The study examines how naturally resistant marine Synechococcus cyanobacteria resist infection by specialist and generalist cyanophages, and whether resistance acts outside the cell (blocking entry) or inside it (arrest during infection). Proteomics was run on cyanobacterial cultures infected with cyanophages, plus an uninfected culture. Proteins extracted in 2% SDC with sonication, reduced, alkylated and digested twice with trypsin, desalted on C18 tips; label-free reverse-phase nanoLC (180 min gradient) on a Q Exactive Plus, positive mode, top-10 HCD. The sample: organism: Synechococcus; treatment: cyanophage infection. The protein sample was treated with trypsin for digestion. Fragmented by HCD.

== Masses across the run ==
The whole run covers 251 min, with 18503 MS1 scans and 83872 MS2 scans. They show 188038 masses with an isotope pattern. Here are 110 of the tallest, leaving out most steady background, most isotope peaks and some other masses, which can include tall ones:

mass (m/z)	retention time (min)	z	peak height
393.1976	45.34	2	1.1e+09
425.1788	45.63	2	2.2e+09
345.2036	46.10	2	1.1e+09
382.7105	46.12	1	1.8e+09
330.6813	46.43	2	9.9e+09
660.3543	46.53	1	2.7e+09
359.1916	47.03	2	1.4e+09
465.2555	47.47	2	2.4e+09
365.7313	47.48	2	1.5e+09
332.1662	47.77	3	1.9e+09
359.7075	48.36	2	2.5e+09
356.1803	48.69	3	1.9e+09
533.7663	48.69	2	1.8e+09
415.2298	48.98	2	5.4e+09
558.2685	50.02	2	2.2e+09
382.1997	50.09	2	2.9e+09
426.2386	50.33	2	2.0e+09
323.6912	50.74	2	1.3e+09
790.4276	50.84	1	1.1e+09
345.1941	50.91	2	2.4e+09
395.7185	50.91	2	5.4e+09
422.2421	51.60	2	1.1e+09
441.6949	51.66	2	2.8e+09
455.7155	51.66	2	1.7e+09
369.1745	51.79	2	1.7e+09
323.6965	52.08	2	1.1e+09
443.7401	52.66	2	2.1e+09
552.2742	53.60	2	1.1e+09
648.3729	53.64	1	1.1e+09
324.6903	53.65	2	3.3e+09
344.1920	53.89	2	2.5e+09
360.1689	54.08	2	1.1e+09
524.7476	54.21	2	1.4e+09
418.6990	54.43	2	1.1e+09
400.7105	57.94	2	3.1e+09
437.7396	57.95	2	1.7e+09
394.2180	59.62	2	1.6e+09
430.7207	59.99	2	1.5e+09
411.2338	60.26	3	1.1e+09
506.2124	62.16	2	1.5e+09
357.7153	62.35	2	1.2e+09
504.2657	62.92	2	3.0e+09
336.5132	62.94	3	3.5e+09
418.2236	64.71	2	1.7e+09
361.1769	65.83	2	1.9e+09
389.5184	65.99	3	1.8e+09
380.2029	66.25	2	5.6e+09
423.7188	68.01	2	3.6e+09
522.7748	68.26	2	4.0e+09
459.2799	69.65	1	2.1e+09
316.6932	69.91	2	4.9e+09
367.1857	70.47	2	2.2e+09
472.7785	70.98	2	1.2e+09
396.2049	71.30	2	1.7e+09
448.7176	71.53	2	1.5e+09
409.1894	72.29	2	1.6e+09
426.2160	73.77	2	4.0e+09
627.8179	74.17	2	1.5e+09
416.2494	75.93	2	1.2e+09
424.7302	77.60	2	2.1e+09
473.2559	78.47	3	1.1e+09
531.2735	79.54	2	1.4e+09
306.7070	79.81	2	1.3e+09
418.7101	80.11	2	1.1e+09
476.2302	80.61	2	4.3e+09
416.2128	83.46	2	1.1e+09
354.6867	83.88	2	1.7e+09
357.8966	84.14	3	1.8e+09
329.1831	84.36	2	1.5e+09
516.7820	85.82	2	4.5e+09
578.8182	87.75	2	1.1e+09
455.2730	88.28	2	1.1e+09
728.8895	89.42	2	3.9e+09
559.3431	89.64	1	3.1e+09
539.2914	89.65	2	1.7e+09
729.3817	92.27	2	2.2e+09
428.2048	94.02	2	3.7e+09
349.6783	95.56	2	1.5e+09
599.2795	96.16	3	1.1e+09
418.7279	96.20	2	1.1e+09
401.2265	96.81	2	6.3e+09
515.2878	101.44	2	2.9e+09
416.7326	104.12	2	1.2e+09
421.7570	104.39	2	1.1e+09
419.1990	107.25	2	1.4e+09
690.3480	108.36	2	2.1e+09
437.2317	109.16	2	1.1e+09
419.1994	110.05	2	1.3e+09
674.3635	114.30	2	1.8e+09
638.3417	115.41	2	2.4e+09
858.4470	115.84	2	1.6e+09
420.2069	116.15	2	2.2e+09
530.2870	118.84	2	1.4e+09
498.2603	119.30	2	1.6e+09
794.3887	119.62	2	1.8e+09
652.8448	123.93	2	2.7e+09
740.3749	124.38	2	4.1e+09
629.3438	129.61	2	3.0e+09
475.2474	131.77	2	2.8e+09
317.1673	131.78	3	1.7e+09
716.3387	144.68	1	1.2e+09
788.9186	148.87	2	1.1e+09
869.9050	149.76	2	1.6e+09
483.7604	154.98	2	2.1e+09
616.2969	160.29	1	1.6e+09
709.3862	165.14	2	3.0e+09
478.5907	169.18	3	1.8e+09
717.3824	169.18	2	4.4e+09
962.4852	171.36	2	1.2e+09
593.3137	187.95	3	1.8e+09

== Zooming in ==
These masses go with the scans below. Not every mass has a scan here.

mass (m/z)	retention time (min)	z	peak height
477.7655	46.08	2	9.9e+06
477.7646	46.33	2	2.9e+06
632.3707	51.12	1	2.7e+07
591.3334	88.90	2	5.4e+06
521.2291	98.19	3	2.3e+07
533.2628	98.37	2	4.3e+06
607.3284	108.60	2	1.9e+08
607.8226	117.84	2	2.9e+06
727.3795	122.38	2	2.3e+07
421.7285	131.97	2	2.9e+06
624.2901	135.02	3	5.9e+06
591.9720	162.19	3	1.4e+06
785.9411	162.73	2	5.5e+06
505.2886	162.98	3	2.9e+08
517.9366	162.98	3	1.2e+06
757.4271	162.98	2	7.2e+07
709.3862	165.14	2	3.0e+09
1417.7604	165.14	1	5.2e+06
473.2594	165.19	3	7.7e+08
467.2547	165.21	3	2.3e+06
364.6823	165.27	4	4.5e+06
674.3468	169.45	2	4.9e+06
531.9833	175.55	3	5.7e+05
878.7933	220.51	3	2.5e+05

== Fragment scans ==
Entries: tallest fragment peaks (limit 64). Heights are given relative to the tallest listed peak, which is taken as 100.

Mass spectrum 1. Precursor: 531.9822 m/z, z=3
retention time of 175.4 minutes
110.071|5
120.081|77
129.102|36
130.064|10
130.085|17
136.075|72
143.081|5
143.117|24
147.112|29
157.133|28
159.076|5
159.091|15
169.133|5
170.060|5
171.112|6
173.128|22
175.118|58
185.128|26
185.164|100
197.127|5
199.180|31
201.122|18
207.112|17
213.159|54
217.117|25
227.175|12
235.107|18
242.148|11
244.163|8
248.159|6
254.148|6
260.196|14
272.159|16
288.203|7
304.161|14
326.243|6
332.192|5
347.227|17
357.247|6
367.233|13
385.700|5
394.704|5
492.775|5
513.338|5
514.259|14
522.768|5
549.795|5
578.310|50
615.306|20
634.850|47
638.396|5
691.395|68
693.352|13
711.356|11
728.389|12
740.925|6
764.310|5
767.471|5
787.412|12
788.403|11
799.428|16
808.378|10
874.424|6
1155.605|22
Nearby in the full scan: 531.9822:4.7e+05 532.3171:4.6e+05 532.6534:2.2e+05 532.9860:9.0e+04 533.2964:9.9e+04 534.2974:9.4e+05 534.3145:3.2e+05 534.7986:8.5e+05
Best candidate: LVLIGNK(+57.02)AIGYFTK
Reliability: very likely, 90%
Also possible: none
What each peak is: 147.112 -> y1, 248.159 -> y2, 615.306 -> y5, 728.389 -> y6, 799.428 -> y7, 492.775 -> y8(2+), 549.795 -> y9(2+), 1155.605 -> y10, 578.310 -> y10(2+), 634.850 -> y11(2+), 691.395 -> y12(2+), 740.925 -> y13(2+), 213.159 -> b2, 326.243 -> b3, 129.102 -> y1-18, 130.085 -> y1-17, 711.356 -> y6-17, 185.164 -> a2, 143.117 -> int IG-28, 157.133 -> int AI-28, 171.112 -> int IG, 185.128 -> int AI, 199.180 -> int LI-28, 227.175 -> int LI, 242.148 -> int AIG, 120.081 -> imm(F), 136.075 -> imm(Y)

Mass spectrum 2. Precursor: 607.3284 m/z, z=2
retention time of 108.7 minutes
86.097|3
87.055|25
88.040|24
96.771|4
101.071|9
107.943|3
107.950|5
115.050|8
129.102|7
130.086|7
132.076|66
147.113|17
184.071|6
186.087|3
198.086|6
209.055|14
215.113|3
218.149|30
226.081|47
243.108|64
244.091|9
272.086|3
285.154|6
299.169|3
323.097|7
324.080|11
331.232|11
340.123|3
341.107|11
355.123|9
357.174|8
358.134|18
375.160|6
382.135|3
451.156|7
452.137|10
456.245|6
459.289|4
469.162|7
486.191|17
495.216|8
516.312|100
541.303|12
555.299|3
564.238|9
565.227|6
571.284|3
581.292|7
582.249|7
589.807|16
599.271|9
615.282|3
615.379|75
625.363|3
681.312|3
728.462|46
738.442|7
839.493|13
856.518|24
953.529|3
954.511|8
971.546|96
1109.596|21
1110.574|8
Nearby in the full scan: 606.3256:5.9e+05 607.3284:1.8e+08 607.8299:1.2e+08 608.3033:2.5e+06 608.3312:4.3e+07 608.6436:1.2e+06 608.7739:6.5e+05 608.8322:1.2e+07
Best candidate: NQDQLVGQIAK
Reliability: near certain, 99%
Also possible: none
What each peak is: 147.113 -> y1, 218.149 -> y2, 331.232 -> y3, 459.289 -> y4, 516.312 -> y5, 615.379 -> y6, 728.462 -> y7, 856.518 -> y8, 971.546 -> y9, 243.108 -> b2, 358.134 -> b3, 486.191 -> b4, 599.271 -> b5, 129.102 -> y1-18, 130.086 -> y1-17, 839.493 -> y8-17, 953.529 -> y9-18, 541.303 -> y10-18(2+), 226.081 -> b2-17, 340.123 -> b3-18, 341.107 -> b3-17, 469.162 -> b4-17, 582.249 -> b5-17, 681.312 -> b6-17, 87.055 -> a1, 215.113 -> a2, 571.284 -> a5, 186.087 -> int GQ, 244.091 -> int QD, 285.154 -> int VGQ, 299.169 -> int GQI, 357.174 -> int DQL, 456.245 -> int DQLV, 86.097 -> imm(L/I), 88.040 -> imm(D), 101.071 -> imm(Q)

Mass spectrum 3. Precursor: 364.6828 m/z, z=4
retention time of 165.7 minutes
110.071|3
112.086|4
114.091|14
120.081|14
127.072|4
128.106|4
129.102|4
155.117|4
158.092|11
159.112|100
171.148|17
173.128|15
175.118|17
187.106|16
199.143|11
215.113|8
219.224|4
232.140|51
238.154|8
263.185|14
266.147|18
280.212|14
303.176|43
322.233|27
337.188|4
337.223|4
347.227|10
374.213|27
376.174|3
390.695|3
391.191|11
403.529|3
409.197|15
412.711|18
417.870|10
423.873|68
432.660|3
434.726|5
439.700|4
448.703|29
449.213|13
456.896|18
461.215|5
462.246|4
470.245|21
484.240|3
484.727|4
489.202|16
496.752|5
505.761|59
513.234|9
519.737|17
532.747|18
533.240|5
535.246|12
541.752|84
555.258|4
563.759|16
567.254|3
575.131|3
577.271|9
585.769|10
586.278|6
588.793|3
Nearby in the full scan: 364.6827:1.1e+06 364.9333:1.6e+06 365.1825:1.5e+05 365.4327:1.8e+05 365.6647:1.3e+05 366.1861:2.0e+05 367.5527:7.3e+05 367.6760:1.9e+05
Best candidate: SVVTTVVTAADAAGR + a calcium ion in place of two protons (+37.947 Da) (site open)
Reliability: very likely, 90%
Also possible: none
What each peak is: 175.118 -> y1, 232.140 -> y2, 303.176 -> y3, 374.213 -> y4, 484.727 -> y10(2+), 535.246 -> y11(2+), 585.769 -> y12(2+), 187.106 -> b2, 158.092 -> y1-17, 215.113 -> y2-17, 159.112 -> a2, 112.086 -> imm(R-17)

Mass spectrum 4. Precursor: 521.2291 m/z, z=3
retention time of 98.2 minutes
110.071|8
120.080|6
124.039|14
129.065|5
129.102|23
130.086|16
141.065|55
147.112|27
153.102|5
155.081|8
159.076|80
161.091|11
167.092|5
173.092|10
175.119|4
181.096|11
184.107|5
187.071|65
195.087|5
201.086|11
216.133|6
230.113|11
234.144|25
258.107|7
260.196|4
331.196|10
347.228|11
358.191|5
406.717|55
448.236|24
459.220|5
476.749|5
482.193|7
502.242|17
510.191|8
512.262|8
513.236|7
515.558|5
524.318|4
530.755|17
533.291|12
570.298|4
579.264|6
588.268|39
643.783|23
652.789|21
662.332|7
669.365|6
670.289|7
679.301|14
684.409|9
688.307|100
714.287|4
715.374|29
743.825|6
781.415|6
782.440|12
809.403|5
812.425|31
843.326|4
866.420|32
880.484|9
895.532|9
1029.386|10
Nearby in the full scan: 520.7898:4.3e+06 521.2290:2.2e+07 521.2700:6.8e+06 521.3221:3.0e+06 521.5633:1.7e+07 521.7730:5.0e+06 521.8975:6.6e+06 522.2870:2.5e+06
Best candidate: GEAEDGHGFEGELSK
Reliability: near certain, 99%
Also possible: none
What each peak is: 147.112 -> y1, 234.144 -> y2, 347.228 -> y3, 533.291 -> y5, 662.332 -> y6, 809.403 -> y7, 866.420 -> y8, 502.242 -> y9(2+), 530.755 -> y10(2+), 588.268 -> y11(2+), 652.789 -> y12(2+), 688.307 -> y13(2+), 187.071 -> b2, 258.107 -> b3, 1029.386 -> b10, 129.102 -> y1-18, 130.086 -> y1-17, 216.133 -> y2-18, 579.264 -> y11-18(2+), 643.783 -> y12-18(2+), 679.301 -> y13-18(2+), 743.825 -> y14-18(2+), 159.076 -> a2, 230.113 -> a3, 167.092 -> int GH-28, 173.092 -> int EA-28, 195.087 -> int GH, 201.086 -> int EA, 110.071 -> imm(H), 120.080 -> imm(F)

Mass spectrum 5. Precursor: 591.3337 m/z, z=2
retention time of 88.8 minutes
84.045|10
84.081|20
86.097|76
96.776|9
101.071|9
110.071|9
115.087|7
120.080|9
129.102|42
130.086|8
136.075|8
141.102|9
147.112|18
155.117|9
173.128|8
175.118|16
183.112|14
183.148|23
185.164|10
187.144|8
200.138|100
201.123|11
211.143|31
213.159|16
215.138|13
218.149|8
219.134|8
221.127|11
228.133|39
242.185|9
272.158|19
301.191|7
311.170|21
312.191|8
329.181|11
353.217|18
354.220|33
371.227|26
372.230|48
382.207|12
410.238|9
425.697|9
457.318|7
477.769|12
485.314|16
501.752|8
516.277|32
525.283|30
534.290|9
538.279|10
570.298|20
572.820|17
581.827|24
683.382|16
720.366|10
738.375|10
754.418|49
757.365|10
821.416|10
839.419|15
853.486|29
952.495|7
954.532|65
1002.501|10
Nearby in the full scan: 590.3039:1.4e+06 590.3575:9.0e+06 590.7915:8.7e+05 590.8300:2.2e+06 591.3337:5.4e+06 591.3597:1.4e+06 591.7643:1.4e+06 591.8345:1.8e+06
Best candidate: NITVALGHSAAK
Reliability: near certain, 99%
Also possible: none
What each peak is: 147.112 -> y1, 218.149 -> y2, 570.298 -> y6, 683.382 -> y7, 754.418 -> y8, 853.486 -> y9, 954.532 -> y10, 477.769 -> y10(2+), 228.133 -> b2, 329.181 -> b3, 129.102 -> y1-18, 130.086 -> y1-17, 201.123 -> y2-17, 272.158 -> y3-17, 311.170 -> b3-18, 410.238 -> b4-18, 200.138 -> a2, 187.144 -> int IT-28, 215.138 -> int IT, 84.081 -> imm(K-17), 86.097 -> imm(L/I), 110.071 -> imm(H)

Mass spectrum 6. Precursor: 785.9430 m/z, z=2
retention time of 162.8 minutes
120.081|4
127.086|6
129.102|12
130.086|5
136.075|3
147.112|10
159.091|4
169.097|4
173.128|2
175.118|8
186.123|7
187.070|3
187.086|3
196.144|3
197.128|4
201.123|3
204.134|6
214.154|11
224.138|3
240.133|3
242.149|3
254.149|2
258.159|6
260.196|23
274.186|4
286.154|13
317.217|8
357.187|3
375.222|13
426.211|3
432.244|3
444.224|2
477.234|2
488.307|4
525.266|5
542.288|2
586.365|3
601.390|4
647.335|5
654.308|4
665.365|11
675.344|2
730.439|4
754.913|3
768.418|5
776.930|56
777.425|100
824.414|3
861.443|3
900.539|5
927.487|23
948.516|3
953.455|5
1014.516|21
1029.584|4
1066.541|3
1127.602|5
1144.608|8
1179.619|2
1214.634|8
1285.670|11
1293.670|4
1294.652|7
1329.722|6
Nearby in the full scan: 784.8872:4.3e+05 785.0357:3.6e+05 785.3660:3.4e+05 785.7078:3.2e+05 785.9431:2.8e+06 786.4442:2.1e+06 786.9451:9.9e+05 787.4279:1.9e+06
Best candidate: QIK(+57.02)DEGIELIDLK
Reliability: toss-up, 40%
Also possible: none
What each peak is: 147.112 -> y1, 260.196 -> y2, 375.222 -> y3, 488.307 -> y4, 601.390 -> y5, 730.439 -> y6, 900.539 -> y8, 1029.584 -> y9, 1144.608 -> y10, 1329.722 -> y11, 665.365 -> y11(2+), 242.149 -> b2, 542.288 -> b4, 129.102 -> y1-18, 130.086 -> y1-17, 224.138 -> b2-18, 525.266 -> b4-17, 654.308 -> b5-17, 824.414 -> b7-17, 953.455 -> b8-17, 477.234 -> b8-17(2+), 1066.541 -> b9-17, 1179.619 -> b10-17, 1293.670 -> b11-18, 1294.652 -> b11-17, 647.335 -> b11-18(2+), 214.154 -> a2, 776.930 -> prec-18(2+), 777.425 -> prec-17(2+), 187.070 -> int EG

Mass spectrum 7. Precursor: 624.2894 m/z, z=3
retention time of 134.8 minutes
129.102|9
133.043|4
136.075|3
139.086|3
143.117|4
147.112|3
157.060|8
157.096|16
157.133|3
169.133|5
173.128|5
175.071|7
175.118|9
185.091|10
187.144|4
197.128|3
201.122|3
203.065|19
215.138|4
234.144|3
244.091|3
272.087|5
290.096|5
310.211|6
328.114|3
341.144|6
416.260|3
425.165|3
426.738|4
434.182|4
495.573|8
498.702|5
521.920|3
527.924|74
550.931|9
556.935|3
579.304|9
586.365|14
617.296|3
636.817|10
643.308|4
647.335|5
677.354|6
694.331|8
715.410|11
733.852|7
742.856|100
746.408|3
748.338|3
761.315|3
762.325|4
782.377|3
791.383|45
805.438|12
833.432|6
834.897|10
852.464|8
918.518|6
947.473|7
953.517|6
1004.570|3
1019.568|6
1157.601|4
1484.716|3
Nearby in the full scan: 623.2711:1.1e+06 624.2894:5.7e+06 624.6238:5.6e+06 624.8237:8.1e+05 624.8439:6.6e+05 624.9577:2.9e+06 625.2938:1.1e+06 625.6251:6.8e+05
Best candidate: SDSPPDDGFTHEGLLQR
Reliability: near certain, 99%
Also possible: none
What each peak is: 175.118 -> y1, 416.260 -> y3, 586.365 -> y5, 715.410 -> y6, 852.464 -> y7, 426.738 -> y7(2+), 953.517 -> y8, 1157.601 -> y10, 579.304 -> y10(2+), 636.817 -> y11(2+), 694.331 -> y12(2+), 1484.716 -> y13, 742.856 -> y13(2+), 791.383 -> y14(2+), 527.924 -> y14(3+), 834.897 -> y15(2+), 556.935 -> y15(3+), 203.065 -> b2, 290.096 -> b3, 733.852 -> y13-18(2+), 782.377 -> y14-18(2+), 272.087 -> b3-18, 175.071 -> a2, 157.096 -> int SP-28, 185.091 -> int SP, 328.114 -> int PDD, 425.165 -> int PPDD

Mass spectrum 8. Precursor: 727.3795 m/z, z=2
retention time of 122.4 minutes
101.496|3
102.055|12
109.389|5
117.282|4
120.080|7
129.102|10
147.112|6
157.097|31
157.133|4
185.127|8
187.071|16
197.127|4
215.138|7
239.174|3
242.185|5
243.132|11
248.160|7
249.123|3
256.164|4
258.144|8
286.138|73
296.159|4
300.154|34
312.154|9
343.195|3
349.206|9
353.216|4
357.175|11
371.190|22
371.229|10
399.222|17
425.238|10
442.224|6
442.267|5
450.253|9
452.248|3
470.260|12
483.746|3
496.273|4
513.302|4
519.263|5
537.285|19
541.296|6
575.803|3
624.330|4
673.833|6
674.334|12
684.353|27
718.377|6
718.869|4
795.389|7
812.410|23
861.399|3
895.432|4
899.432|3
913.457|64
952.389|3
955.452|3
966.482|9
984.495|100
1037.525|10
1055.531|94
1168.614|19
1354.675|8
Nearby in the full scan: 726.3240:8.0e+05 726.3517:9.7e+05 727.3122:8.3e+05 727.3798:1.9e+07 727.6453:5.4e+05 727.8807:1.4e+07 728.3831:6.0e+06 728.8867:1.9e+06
Best candidate: VGELAATQFSTTTK
Reliability: near certain, 99%
Also possible: none
What each peak is: 147.112 -> y1, 248.160 -> y2, 349.206 -> y3, 450.253 -> y4, 537.285 -> y5, 684.353 -> y6, 812.410 -> y7, 913.457 -> y8, 984.495 -> y9, 1055.531 -> y10, 1168.614 -> y11, 1354.675 -> y13, 157.097 -> b2, 286.138 -> b3, 399.222 -> b4, 470.260 -> b5, 541.296 -> b6, 795.389 -> y7-17, 966.482 -> y9-18, 483.746 -> y9-18(2+), 1037.525 -> y10-18, 519.263 -> y10-18(2+), 575.803 -> y11-18(2+), 452.248 -> b5-18, 624.330 -> b7-18, 129.102 -> a2, 258.144 -> a3, 371.229 -> a4, 442.267 -> a5, 513.302 -> a6, 718.377 -> prec-18(2+), 718.869 -> prec-17(2+), 157.133 -> int LA-28, 185.127 -> int LA, 187.071 -> int GE, 215.138 -> int EL-28, 243.132 -> int EL, 256.164 -> int LAA, 300.154 -> int GEL, 371.190 -> int GELA, 102.055 -> imm(E), 120.080 -> imm(F)

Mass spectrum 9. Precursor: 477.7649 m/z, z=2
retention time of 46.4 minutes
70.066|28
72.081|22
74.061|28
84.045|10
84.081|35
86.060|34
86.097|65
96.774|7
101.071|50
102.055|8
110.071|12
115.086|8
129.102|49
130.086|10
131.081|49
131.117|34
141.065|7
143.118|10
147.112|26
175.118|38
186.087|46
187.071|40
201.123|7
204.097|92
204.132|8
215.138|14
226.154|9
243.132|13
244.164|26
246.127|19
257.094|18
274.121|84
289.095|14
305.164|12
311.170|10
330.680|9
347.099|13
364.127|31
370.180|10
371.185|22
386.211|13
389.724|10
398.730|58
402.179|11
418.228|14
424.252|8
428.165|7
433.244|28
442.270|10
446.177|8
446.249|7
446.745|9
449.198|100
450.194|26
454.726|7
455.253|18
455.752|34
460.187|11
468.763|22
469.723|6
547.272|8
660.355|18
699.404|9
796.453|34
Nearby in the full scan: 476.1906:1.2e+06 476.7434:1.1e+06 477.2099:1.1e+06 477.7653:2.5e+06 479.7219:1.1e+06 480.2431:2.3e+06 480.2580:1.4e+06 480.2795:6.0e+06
Best candidate: (+57.02)-TPEKPTPK
Reliability: very likely, 90%
Also possible: none
What each peak is: 147.112 -> y1, 244.164 -> y2, 699.404 -> y6, 796.453 -> y7, 398.730 -> y7(2+), 129.102 -> y1-18, 130.086 -> y1-17, 226.154 -> y2-18, 424.252 -> y4-18, 389.724 -> y7-18(2+), 131.081 -> a1, 468.763 -> prec-18(2+), 70.066 -> imm(P), 74.061 -> imm(T), 84.045 -> imm(E-18), 84.081 -> imm(K-17), 102.055 -> imm(E)

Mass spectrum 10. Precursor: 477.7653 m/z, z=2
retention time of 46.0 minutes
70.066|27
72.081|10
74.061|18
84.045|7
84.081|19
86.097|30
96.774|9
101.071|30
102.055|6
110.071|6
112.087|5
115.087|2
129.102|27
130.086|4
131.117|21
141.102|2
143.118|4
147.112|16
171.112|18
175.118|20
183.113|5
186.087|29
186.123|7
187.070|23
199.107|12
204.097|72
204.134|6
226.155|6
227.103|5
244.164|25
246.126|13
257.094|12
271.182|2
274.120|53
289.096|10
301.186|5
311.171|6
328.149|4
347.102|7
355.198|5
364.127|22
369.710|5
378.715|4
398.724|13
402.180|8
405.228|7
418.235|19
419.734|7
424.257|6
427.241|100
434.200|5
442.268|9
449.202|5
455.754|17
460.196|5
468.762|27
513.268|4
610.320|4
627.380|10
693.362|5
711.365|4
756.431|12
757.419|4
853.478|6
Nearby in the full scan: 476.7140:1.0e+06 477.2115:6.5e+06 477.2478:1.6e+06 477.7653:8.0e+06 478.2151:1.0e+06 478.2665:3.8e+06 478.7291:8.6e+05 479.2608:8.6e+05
Best candidate: TPEK(+57.02)PTPK
Reliability: very likely, 90%
Also possible: none
What each peak is: 147.112 -> y1, 244.164 -> y2, 442.268 -> y4, 627.380 -> y5, 378.715 -> y6(2+), 853.478 -> y7, 427.241 -> y7(2+), 199.107 -> b2, 328.149 -> b3, 513.268 -> b4, 610.320 -> b5, 711.365 -> b6, 129.102 -> y1-18, 130.086 -> y1-17, 226.155 -> y2-18, 424.257 -> y4-18, 369.710 -> y6-18(2+), 418.235 -> y7-18(2+), 74.061 -> a1, 171.112 -> a2, 468.762 -> prec-18(2+), 70.066 -> imm(P), 84.045 -> imm(E-18), 84.081 -> imm(K-17), 102.055 -> imm(E)

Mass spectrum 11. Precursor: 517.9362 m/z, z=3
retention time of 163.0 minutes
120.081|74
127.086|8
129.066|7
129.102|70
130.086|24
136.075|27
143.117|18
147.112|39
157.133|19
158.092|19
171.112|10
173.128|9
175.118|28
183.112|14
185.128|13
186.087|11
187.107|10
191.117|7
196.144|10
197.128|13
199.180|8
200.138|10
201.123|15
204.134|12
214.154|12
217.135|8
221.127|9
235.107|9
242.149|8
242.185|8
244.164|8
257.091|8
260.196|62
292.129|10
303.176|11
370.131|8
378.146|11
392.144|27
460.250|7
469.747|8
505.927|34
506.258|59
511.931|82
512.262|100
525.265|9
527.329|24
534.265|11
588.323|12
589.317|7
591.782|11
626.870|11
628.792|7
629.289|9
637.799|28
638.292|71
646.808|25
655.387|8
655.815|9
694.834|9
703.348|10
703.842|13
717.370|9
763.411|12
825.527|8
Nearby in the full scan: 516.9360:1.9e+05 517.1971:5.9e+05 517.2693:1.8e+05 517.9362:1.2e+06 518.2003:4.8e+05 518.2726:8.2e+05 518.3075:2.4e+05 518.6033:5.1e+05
Best candidate: QIKDEGIELIDLK with a calcium ion in place of two protons (+37.947 Da) (unlocalised)
Reliability: very likely, 90%
Also possible: none
What each peak is: 147.112 -> y1, 260.196 -> y2, 469.747 -> y8(2+), 534.265 -> y9(2+), 591.782 -> y10(2+), 242.149 -> b2, 646.808 -> b11(2+), 703.348 -> b12(2+), 129.102 -> y1-18, 130.086 -> y1-17, 242.185 -> y2-18, 525.265 -> y9-18(2+), 637.799 -> b11-18(2+), 638.292 -> b11-17(2+), 694.834 -> b12-17(2+), 214.154 -> a2, 511.931 -> prec-18(3+), 512.262 -> prec-17(3+), 143.117 -> int GI-28, 171.112 -> int GI

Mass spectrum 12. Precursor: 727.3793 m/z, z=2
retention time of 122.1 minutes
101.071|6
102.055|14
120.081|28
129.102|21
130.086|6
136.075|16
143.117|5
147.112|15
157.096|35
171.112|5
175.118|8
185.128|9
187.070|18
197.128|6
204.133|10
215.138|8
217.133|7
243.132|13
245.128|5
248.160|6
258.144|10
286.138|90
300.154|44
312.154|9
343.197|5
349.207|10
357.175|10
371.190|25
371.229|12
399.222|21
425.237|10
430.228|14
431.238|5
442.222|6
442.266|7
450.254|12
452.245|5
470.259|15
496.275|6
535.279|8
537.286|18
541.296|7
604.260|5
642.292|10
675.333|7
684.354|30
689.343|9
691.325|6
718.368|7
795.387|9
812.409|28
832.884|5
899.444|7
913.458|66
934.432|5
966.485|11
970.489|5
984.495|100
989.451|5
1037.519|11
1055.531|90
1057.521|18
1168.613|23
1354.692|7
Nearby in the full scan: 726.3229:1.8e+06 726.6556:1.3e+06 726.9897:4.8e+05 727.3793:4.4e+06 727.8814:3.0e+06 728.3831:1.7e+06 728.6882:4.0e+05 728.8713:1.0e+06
Same precursor as scan 8 and at about the same time. Recurring here: that scan's y4, y5, y6, y7, y8, y9, y10 and y11.
Best candidate: VGELAATQFSTTTK
Reliability: near certain, 99%
Also possible: none
What each peak is: 147.112 -> y1, 248.160 -> y2, 349.207 -> y3, 450.254 -> y4, 537.286 -> y5, 684.354 -> y6, 812.409 -> y7, 913.458 -> y8, 984.495 -> y9, 1055.531 -> y10, 1168.613 -> y11, 157.096 -> b2, 286.138 -> b3, 399.222 -> b4, 470.259 -> b5, 541.296 -> b6, 130.086 -> y1-17, 795.387 -> y7-17, 966.485 -> y9-18, 1037.519 -> y10-18, 452.245 -> b5-18, 129.102 -> a2, 258.144 -> a3, 371.229 -> a4, 442.266 -> a5, 718.368 -> prec-18(2+), 185.128 -> int LA, 187.070 -> int GE, 215.138 -> int EL-28, 243.132 -> int EL, 300.154 -> int GEL, 371.190 -> int GELA, 101.071 -> imm(Q), 102.055 -> imm(E), 120.081 -> imm(F)

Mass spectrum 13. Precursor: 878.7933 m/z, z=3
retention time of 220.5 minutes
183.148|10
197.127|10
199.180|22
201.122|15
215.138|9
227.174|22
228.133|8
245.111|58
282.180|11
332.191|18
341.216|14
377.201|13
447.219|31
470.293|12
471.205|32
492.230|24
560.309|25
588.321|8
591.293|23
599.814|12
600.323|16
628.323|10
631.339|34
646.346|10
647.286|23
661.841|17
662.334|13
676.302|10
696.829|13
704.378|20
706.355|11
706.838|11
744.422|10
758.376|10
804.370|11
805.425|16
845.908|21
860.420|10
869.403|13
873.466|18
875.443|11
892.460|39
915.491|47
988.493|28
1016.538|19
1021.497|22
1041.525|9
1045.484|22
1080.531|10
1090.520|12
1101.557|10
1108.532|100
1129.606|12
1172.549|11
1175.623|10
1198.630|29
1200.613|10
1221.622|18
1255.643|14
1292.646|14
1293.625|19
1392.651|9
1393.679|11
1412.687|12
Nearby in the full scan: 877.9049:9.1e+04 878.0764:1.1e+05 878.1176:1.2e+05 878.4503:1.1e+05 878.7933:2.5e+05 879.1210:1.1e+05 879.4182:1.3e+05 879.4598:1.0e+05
Best candidate: RDFDAAFQQVDVLLTPTAPSPAFK
Reliability: very likely, 90%
Also possible: none
What each peak is: 915.491 -> y9, 1016.538 -> y10, 676.302 -> b6, 1392.651 -> b12, 696.829 -> b12(2+)

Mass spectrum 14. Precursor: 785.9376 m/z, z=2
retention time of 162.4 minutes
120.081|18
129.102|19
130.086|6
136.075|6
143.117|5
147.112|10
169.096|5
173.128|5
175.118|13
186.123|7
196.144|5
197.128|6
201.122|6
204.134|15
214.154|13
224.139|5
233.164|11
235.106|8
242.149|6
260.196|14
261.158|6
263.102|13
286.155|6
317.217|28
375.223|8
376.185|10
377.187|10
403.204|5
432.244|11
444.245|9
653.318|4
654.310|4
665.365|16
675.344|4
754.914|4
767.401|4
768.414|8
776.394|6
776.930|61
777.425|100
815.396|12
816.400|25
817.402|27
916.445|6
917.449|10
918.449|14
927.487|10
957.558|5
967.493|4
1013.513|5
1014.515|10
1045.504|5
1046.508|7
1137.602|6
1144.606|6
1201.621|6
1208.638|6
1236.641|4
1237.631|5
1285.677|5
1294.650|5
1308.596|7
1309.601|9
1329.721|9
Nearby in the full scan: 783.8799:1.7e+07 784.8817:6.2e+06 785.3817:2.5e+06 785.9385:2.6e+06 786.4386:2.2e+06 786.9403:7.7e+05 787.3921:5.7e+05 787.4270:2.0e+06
Best candidate: QIKDEGIELIDLK(+57.02)
Reliability: long shot, 20%
Also possible: QIKDEGIELID(+57.02)LK (long shot, 20%); QIKDEGIE(+57.02)LIDLK (long shot, 20%)
The doubt is over which residue is modified.
What each peak is under the best match: 204.134 -> y1, 317.217 -> y2, 432.244 -> y3, 957.558 -> y8, 1201.621 -> y10, 1329.721 -> y11, 665.365 -> y11(2+), 242.149 -> b2, 186.123 -> y1-18, 224.139 -> b2-18, 653.318 -> b6-18, 654.310 -> b6-17, 1236.641 -> b11-18, 1237.631 -> b11-17, 214.154 -> a2, 776.930 -> prec-18(2+), 777.425 -> prec-17(2+)

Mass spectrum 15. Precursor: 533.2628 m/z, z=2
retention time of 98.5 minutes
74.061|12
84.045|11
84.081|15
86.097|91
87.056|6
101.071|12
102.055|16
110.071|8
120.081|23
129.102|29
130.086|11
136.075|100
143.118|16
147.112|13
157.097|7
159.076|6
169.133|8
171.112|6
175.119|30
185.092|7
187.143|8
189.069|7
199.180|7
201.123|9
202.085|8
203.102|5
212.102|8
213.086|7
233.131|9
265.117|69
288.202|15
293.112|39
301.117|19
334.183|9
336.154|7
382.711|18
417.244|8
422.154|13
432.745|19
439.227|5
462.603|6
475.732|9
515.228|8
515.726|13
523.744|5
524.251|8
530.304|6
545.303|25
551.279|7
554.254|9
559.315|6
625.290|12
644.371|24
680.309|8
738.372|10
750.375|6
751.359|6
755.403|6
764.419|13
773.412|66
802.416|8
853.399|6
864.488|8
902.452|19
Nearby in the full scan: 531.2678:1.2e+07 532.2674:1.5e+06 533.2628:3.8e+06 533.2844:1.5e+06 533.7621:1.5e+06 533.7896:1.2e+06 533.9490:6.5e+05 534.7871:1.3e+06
Best candidate: YEEVQQ(+0.98)LR
Reliability: very likely, 95%
Also possible: none
What each peak is: 175.119 -> y1, 288.202 -> y2, 417.244 -> y3, 545.303 -> y4, 644.371 -> y5, 773.412 -> y6, 902.452 -> y7, 293.112 -> b2, 422.154 -> b3, 755.403 -> y6-18, 265.117 -> a2, 84.045 -> imm(E-18), 86.097 -> imm(L/I), 101.071 -> imm(Q), 102.055 -> imm(E), 136.075 -> imm(Y)

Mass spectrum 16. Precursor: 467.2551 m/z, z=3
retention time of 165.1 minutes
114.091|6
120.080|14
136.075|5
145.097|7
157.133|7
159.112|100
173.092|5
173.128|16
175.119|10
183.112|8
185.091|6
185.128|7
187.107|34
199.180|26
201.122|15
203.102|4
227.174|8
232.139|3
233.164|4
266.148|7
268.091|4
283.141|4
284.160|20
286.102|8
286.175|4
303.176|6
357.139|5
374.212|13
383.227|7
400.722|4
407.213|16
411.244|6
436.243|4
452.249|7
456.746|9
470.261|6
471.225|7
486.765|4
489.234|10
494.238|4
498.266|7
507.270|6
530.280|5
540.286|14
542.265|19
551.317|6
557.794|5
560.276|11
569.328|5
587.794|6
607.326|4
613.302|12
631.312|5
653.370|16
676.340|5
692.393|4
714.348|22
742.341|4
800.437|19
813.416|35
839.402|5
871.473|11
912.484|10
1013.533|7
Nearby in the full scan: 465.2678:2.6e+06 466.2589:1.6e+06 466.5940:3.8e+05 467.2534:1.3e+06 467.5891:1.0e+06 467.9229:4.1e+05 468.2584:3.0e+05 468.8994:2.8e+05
Best candidate: SVVTTVVT(-18.01)AADAAGR
Reliability: toss-up, 45%
Also possible: SVVTTVVTAAD(-18.01)AAGR (toss-up, 40%)
The doubt is over which residue is modified.
What each peak is under the best match: 175.119 -> y1, 232.139 -> y2, 303.176 -> y3, 374.212 -> y4, 489.234 -> y5, 560.276 -> y6, 631.312 -> y7, 714.348 -> y8, 813.416 -> y9, 407.213 -> y9(2+), 912.484 -> y10, 456.746 -> y10(2+), 1013.533 -> y11, 507.270 -> y11(2+), 557.794 -> y12(2+), 607.326 -> y13(2+), 187.107 -> b2, 286.175 -> b3, 471.225 -> y5-18, 542.265 -> y6-18, 613.302 -> y7-18, 498.266 -> y11-18(2+), 470.261 -> b5-18, 569.328 -> b6-18, 159.112 -> a2, 173.128 -> int VT-28, 183.112 -> int VT(-18.01), 185.091 -> int TT-18, 201.122 -> int VT, 203.102 -> int TT, 383.227 -> int TVVT(-18.01)

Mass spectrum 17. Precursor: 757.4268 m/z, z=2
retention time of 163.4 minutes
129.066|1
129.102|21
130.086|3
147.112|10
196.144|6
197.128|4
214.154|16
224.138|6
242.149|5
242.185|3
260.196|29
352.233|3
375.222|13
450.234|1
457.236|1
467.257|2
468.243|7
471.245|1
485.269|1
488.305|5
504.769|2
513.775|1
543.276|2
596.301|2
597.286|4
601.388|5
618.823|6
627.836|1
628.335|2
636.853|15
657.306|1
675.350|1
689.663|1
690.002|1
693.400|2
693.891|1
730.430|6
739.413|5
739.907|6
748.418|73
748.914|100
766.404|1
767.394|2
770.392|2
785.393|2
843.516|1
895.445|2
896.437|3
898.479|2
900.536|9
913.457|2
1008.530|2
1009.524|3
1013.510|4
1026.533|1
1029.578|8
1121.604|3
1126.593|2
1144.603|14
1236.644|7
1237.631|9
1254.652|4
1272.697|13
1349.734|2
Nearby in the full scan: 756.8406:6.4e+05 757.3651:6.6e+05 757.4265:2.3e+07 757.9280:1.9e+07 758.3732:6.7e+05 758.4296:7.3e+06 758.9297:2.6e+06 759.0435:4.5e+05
Against scan 11, the neutral mass is about 37.95 Da lighter. The peaks in common include that scan's b2, y1 and y2. Shifted by that mass, divided by the ion's charge: that scan's b11(2+) to 627.836.
Best candidate: QIKDEGIELIDLK
Reliability: near certain, 99%
Also possible: none
What each peak is: 147.112 -> y1, 260.196 -> y2, 375.222 -> y3, 488.305 -> y4, 601.388 -> y5, 730.430 -> y6, 843.516 -> y7, 900.536 -> y8, 1029.578 -> y9, 1144.603 -> y10, 1272.697 -> y11, 636.853 -> y11(2+), 693.400 -> y12(2+), 242.149 -> b2, 485.269 -> b4, 913.457 -> b8, 457.236 -> b8(2+), 1026.533 -> b9, 513.775 -> b9(2+), 1254.652 -> b11, 627.836 -> b11(2+), 129.102 -> y1-18, 130.086 -> y1-17, 242.185 -> y2-18, 1126.593 -> y10-18, 628.335 -> y11-17(2+), 224.138 -> b2-18, 352.233 -> b3-18, 467.257 -> b4-18, 468.243 -> b4-17, 596.301 -> b5-18, 597.286 -> b5-17, 766.404 -> b7-18, 767.394 -> b7-17, 895.445 -> b8-18, 896.437 -> b8-17, 1008.530 -> b9-18, 1009.524 -> b9-17, 504.769 -> b9-18(2+), 1236.644 -> b11-18, 1237.631 -> b11-17, 618.823 -> b11-18(2+), 1349.734 -> b12-18, 214.154 -> a2, 748.418 -> prec-18(2+), 748.914 -> prec-17(2+), 471.245 -> int ELID

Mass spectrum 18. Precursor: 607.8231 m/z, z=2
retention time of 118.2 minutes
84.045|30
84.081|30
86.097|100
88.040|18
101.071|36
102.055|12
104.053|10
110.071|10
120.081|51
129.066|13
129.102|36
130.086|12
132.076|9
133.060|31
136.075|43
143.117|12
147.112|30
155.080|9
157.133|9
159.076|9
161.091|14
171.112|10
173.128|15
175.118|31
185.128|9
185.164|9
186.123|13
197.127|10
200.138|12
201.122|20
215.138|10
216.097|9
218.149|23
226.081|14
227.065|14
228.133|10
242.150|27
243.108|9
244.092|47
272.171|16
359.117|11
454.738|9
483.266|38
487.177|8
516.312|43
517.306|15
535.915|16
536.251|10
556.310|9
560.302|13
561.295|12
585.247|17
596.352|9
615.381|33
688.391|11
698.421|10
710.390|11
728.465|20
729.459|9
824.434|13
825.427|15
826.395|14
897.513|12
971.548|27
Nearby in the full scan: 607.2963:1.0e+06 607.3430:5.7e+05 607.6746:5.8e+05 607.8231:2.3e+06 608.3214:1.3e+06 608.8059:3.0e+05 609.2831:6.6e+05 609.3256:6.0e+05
Compared with scan 2, this peptide measures about 0.99 Da heavier. The peaks in common include that scan's y1, y2, y5, y6, y7 and y9. Moved by the same mass: that scan's b2 to 244.092, b3 to 359.117, b4 to 487.177.
Best candidate: N(+0.98)QDQLVGQIAK
Reliability: very likely, 90%
Also possible: NQ(+0.98)DQLVGQIAK (long shot, 10%)
The doubt is over which residue is modified.
What each peak is under the best match: 147.112 -> y1, 218.149 -> y2, 516.312 -> y5, 615.381 -> y6, 728.465 -> y7, 971.548 -> y9, 244.092 -> b2, 359.117 -> b3, 487.177 -> b4, 129.102 -> y1-18, 130.086 -> y1-17, 200.138 -> y2-18, 201.122 -> y2-17, 226.081 -> b2-18, 227.065 -> b2-17, 88.040 -> a1, 216.097 -> a2, 84.045 -> imm(Q-17), 84.081 -> imm(K-17), 86.097 -> imm(L/I), 101.071 -> imm(Q)

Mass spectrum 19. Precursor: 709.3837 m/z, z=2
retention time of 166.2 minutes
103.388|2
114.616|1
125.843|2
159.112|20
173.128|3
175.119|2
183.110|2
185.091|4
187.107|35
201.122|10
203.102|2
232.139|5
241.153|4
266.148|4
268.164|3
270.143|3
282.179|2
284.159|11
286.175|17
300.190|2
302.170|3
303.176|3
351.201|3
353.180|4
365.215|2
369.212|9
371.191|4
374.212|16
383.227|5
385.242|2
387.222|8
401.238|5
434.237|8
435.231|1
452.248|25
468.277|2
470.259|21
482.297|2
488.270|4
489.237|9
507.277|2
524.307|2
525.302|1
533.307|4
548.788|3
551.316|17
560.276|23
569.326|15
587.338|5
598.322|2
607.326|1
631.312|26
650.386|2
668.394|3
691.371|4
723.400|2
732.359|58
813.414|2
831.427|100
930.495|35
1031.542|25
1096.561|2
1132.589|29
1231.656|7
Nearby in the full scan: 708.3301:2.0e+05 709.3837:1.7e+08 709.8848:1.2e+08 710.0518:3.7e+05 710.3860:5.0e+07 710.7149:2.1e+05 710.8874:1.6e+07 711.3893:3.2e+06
Against scan 3, this peptide measures about 37.95 Da lighter. Shared peaks include that scan's b2, y1, y2, y3 and y4.
Best candidate: SVVTTVVTAADAAGR
Reliability: near certain, 99%
Also possible: none
What each peak is: 175.119 -> y1, 232.139 -> y2, 303.176 -> y3, 374.212 -> y4, 489.237 -> y5, 560.276 -> y6, 631.312 -> y7, 732.359 -> y8, 831.427 -> y9, 930.495 -> y10, 1031.542 -> y11, 1132.589 -> y12, 1231.656 -> y13, 187.107 -> b2, 286.175 -> b3, 387.222 -> b4, 488.270 -> b5, 587.338 -> b6, 813.414 -> y9-18, 607.326 -> y13-18(2+), 268.164 -> b3-18, 369.212 -> b4-18, 470.259 -> b5-18, 569.326 -> b6-18, 668.394 -> b7-18, 159.112 -> a2, 173.128 -> int VT-28, 183.110 -> int VT-18, 185.091 -> int TT-18, 201.122 -> int VT, 203.102 -> int TT, 282.179 -> int VVT-18, 284.159 -> int VTT-18, 300.190 -> int VVT, 302.170 -> int VTT, 401.238 -> int VVTT

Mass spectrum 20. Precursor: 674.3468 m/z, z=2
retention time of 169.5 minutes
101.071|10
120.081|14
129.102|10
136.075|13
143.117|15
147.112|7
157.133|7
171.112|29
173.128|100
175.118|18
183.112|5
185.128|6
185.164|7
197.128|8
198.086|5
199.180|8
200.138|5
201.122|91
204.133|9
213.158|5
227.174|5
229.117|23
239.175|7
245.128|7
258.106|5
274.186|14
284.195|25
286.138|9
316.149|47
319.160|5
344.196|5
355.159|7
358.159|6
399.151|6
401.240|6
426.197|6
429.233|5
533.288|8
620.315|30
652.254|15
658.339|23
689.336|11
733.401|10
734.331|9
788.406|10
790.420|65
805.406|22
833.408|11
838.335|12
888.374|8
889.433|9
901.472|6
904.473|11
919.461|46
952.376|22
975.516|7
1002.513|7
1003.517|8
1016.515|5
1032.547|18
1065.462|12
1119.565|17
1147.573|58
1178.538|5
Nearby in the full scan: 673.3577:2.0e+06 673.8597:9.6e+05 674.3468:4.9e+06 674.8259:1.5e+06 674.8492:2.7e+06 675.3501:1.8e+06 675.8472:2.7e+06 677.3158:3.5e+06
Best candidate: TVDLEGLSC(+57.02)VVR
Reliability: near certain, 99%
Also possible: none
What each peak is: 175.118 -> y1, 274.186 -> y2, 533.288 -> y4, 620.315 -> y5, 733.401 -> y6, 790.420 -> y7, 919.461 -> y8, 1032.547 -> y9, 1147.573 -> y10, 201.122 -> b2, 316.149 -> b3, 429.233 -> b4, 183.112 -> b2-18, 173.128 -> a2, 401.240 -> a4, 143.117 -> int GL-28, 171.112 -> int GL, 229.117 -> int DL, 358.159 -> int DLE

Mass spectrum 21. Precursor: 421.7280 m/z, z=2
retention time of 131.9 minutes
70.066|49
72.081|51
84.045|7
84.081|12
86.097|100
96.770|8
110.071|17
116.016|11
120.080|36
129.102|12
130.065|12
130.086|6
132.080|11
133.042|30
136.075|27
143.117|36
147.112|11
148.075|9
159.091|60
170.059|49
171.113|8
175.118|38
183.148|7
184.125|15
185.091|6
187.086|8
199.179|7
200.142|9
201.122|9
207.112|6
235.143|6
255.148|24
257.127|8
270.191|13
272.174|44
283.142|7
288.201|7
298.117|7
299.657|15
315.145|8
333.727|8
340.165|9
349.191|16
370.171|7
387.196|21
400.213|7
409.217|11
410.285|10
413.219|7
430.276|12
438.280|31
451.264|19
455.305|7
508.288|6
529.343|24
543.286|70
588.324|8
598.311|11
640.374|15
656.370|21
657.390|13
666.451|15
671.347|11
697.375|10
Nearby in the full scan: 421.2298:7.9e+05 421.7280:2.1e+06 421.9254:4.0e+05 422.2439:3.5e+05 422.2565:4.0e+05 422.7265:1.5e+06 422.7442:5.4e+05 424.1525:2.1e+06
Best candidate: WLGVPDR
Reliability: very likely, 95%
Also possible: none
What each peak is: 175.118 -> y1, 387.196 -> y3, 543.286 -> y5, 656.370 -> y6, 370.171 -> y3-17, 272.174 -> a2, 413.219 -> prec-17(2+), 70.066 -> imm(P), 72.081 -> imm(V), 86.097 -> imm(L/I), 159.091 -> imm(W)

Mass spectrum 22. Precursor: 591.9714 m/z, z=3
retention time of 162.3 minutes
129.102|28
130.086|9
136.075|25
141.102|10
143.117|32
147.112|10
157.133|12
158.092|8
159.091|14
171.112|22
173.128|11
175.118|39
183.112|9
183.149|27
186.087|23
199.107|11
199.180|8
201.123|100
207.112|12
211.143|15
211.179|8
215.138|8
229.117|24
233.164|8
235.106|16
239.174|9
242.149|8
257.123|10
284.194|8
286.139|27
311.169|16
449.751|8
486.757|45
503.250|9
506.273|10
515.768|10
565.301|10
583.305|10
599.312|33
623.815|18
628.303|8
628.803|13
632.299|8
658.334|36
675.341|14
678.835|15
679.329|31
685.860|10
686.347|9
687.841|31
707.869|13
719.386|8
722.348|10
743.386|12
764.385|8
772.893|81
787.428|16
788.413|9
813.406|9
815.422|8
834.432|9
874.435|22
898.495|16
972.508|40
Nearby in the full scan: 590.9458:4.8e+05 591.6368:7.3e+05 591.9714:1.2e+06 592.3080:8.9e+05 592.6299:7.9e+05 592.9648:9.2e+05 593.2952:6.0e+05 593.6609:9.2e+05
Best candidate: DLGIQC(+57.02)LVNKEEQAR with an M+1 precursor
Reliability: near certain, 99%
Also possible: none
What each peak is: 175.118 -> y1, 632.299 -> y5, 874.435 -> y7, 623.815 -> y10(2+), 687.841 -> y11(2+), 772.893 -> y13(2+), 229.117 -> b2, 286.139 -> b3, 158.092 -> y1-17, 678.835 -> y11-18(2+), 679.329 -> y11-17(2+), 201.123 -> a2, 284.194 -> int LGI

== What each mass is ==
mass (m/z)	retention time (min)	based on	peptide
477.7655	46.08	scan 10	TPEK(+57.02)PTPK
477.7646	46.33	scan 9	(+57.02)-TPEKPTPK
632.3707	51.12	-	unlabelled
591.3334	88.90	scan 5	NITVALGHSAAK
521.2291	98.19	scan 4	GEAEDGHGFEGELSK
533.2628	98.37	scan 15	YEEVQQ(+0.98)LR
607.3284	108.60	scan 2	NQDQLVGQIAK
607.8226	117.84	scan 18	N(+0.98)QDQLVGQIAK (site uncertain)
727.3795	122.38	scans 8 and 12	VGELAATQFSTTTK
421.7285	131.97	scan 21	WLGVPDR
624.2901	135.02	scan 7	SDSPPDDGFTHEGLLQR
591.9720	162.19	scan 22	DLGIQC(+57.02)LVNKEEQAR with an M+1 precursor
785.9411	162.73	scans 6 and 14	QIK(+57.02)DEGIELIDLK (only a guess)
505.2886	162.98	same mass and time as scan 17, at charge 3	QIKDEGIELIDLK
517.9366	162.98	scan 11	QIKDEGIELIDLK with a calcium ion in place of two protons (+37.947 Da) (unlocalised)
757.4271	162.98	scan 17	QIKDEGIELIDLK
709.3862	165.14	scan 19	SVVTTVVTAADAAGR
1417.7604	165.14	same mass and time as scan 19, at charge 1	SVVTTVVTAADAAGR
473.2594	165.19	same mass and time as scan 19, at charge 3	SVVTTVVTAADAAGR
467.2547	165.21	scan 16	SVVTTVVT(-18.01)AADAAGR (site uncertain)
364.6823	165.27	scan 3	SVVTTVVTAADAAGR + a calcium ion in place of two protons (+37.947 Da) (site open)
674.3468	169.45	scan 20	TVDLEGLSC(+57.02)VVR
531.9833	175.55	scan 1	LVLIGNK(+57.02)AIGYFTK
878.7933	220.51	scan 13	RDFDAAFQQVDVLLTPTAPSPAFK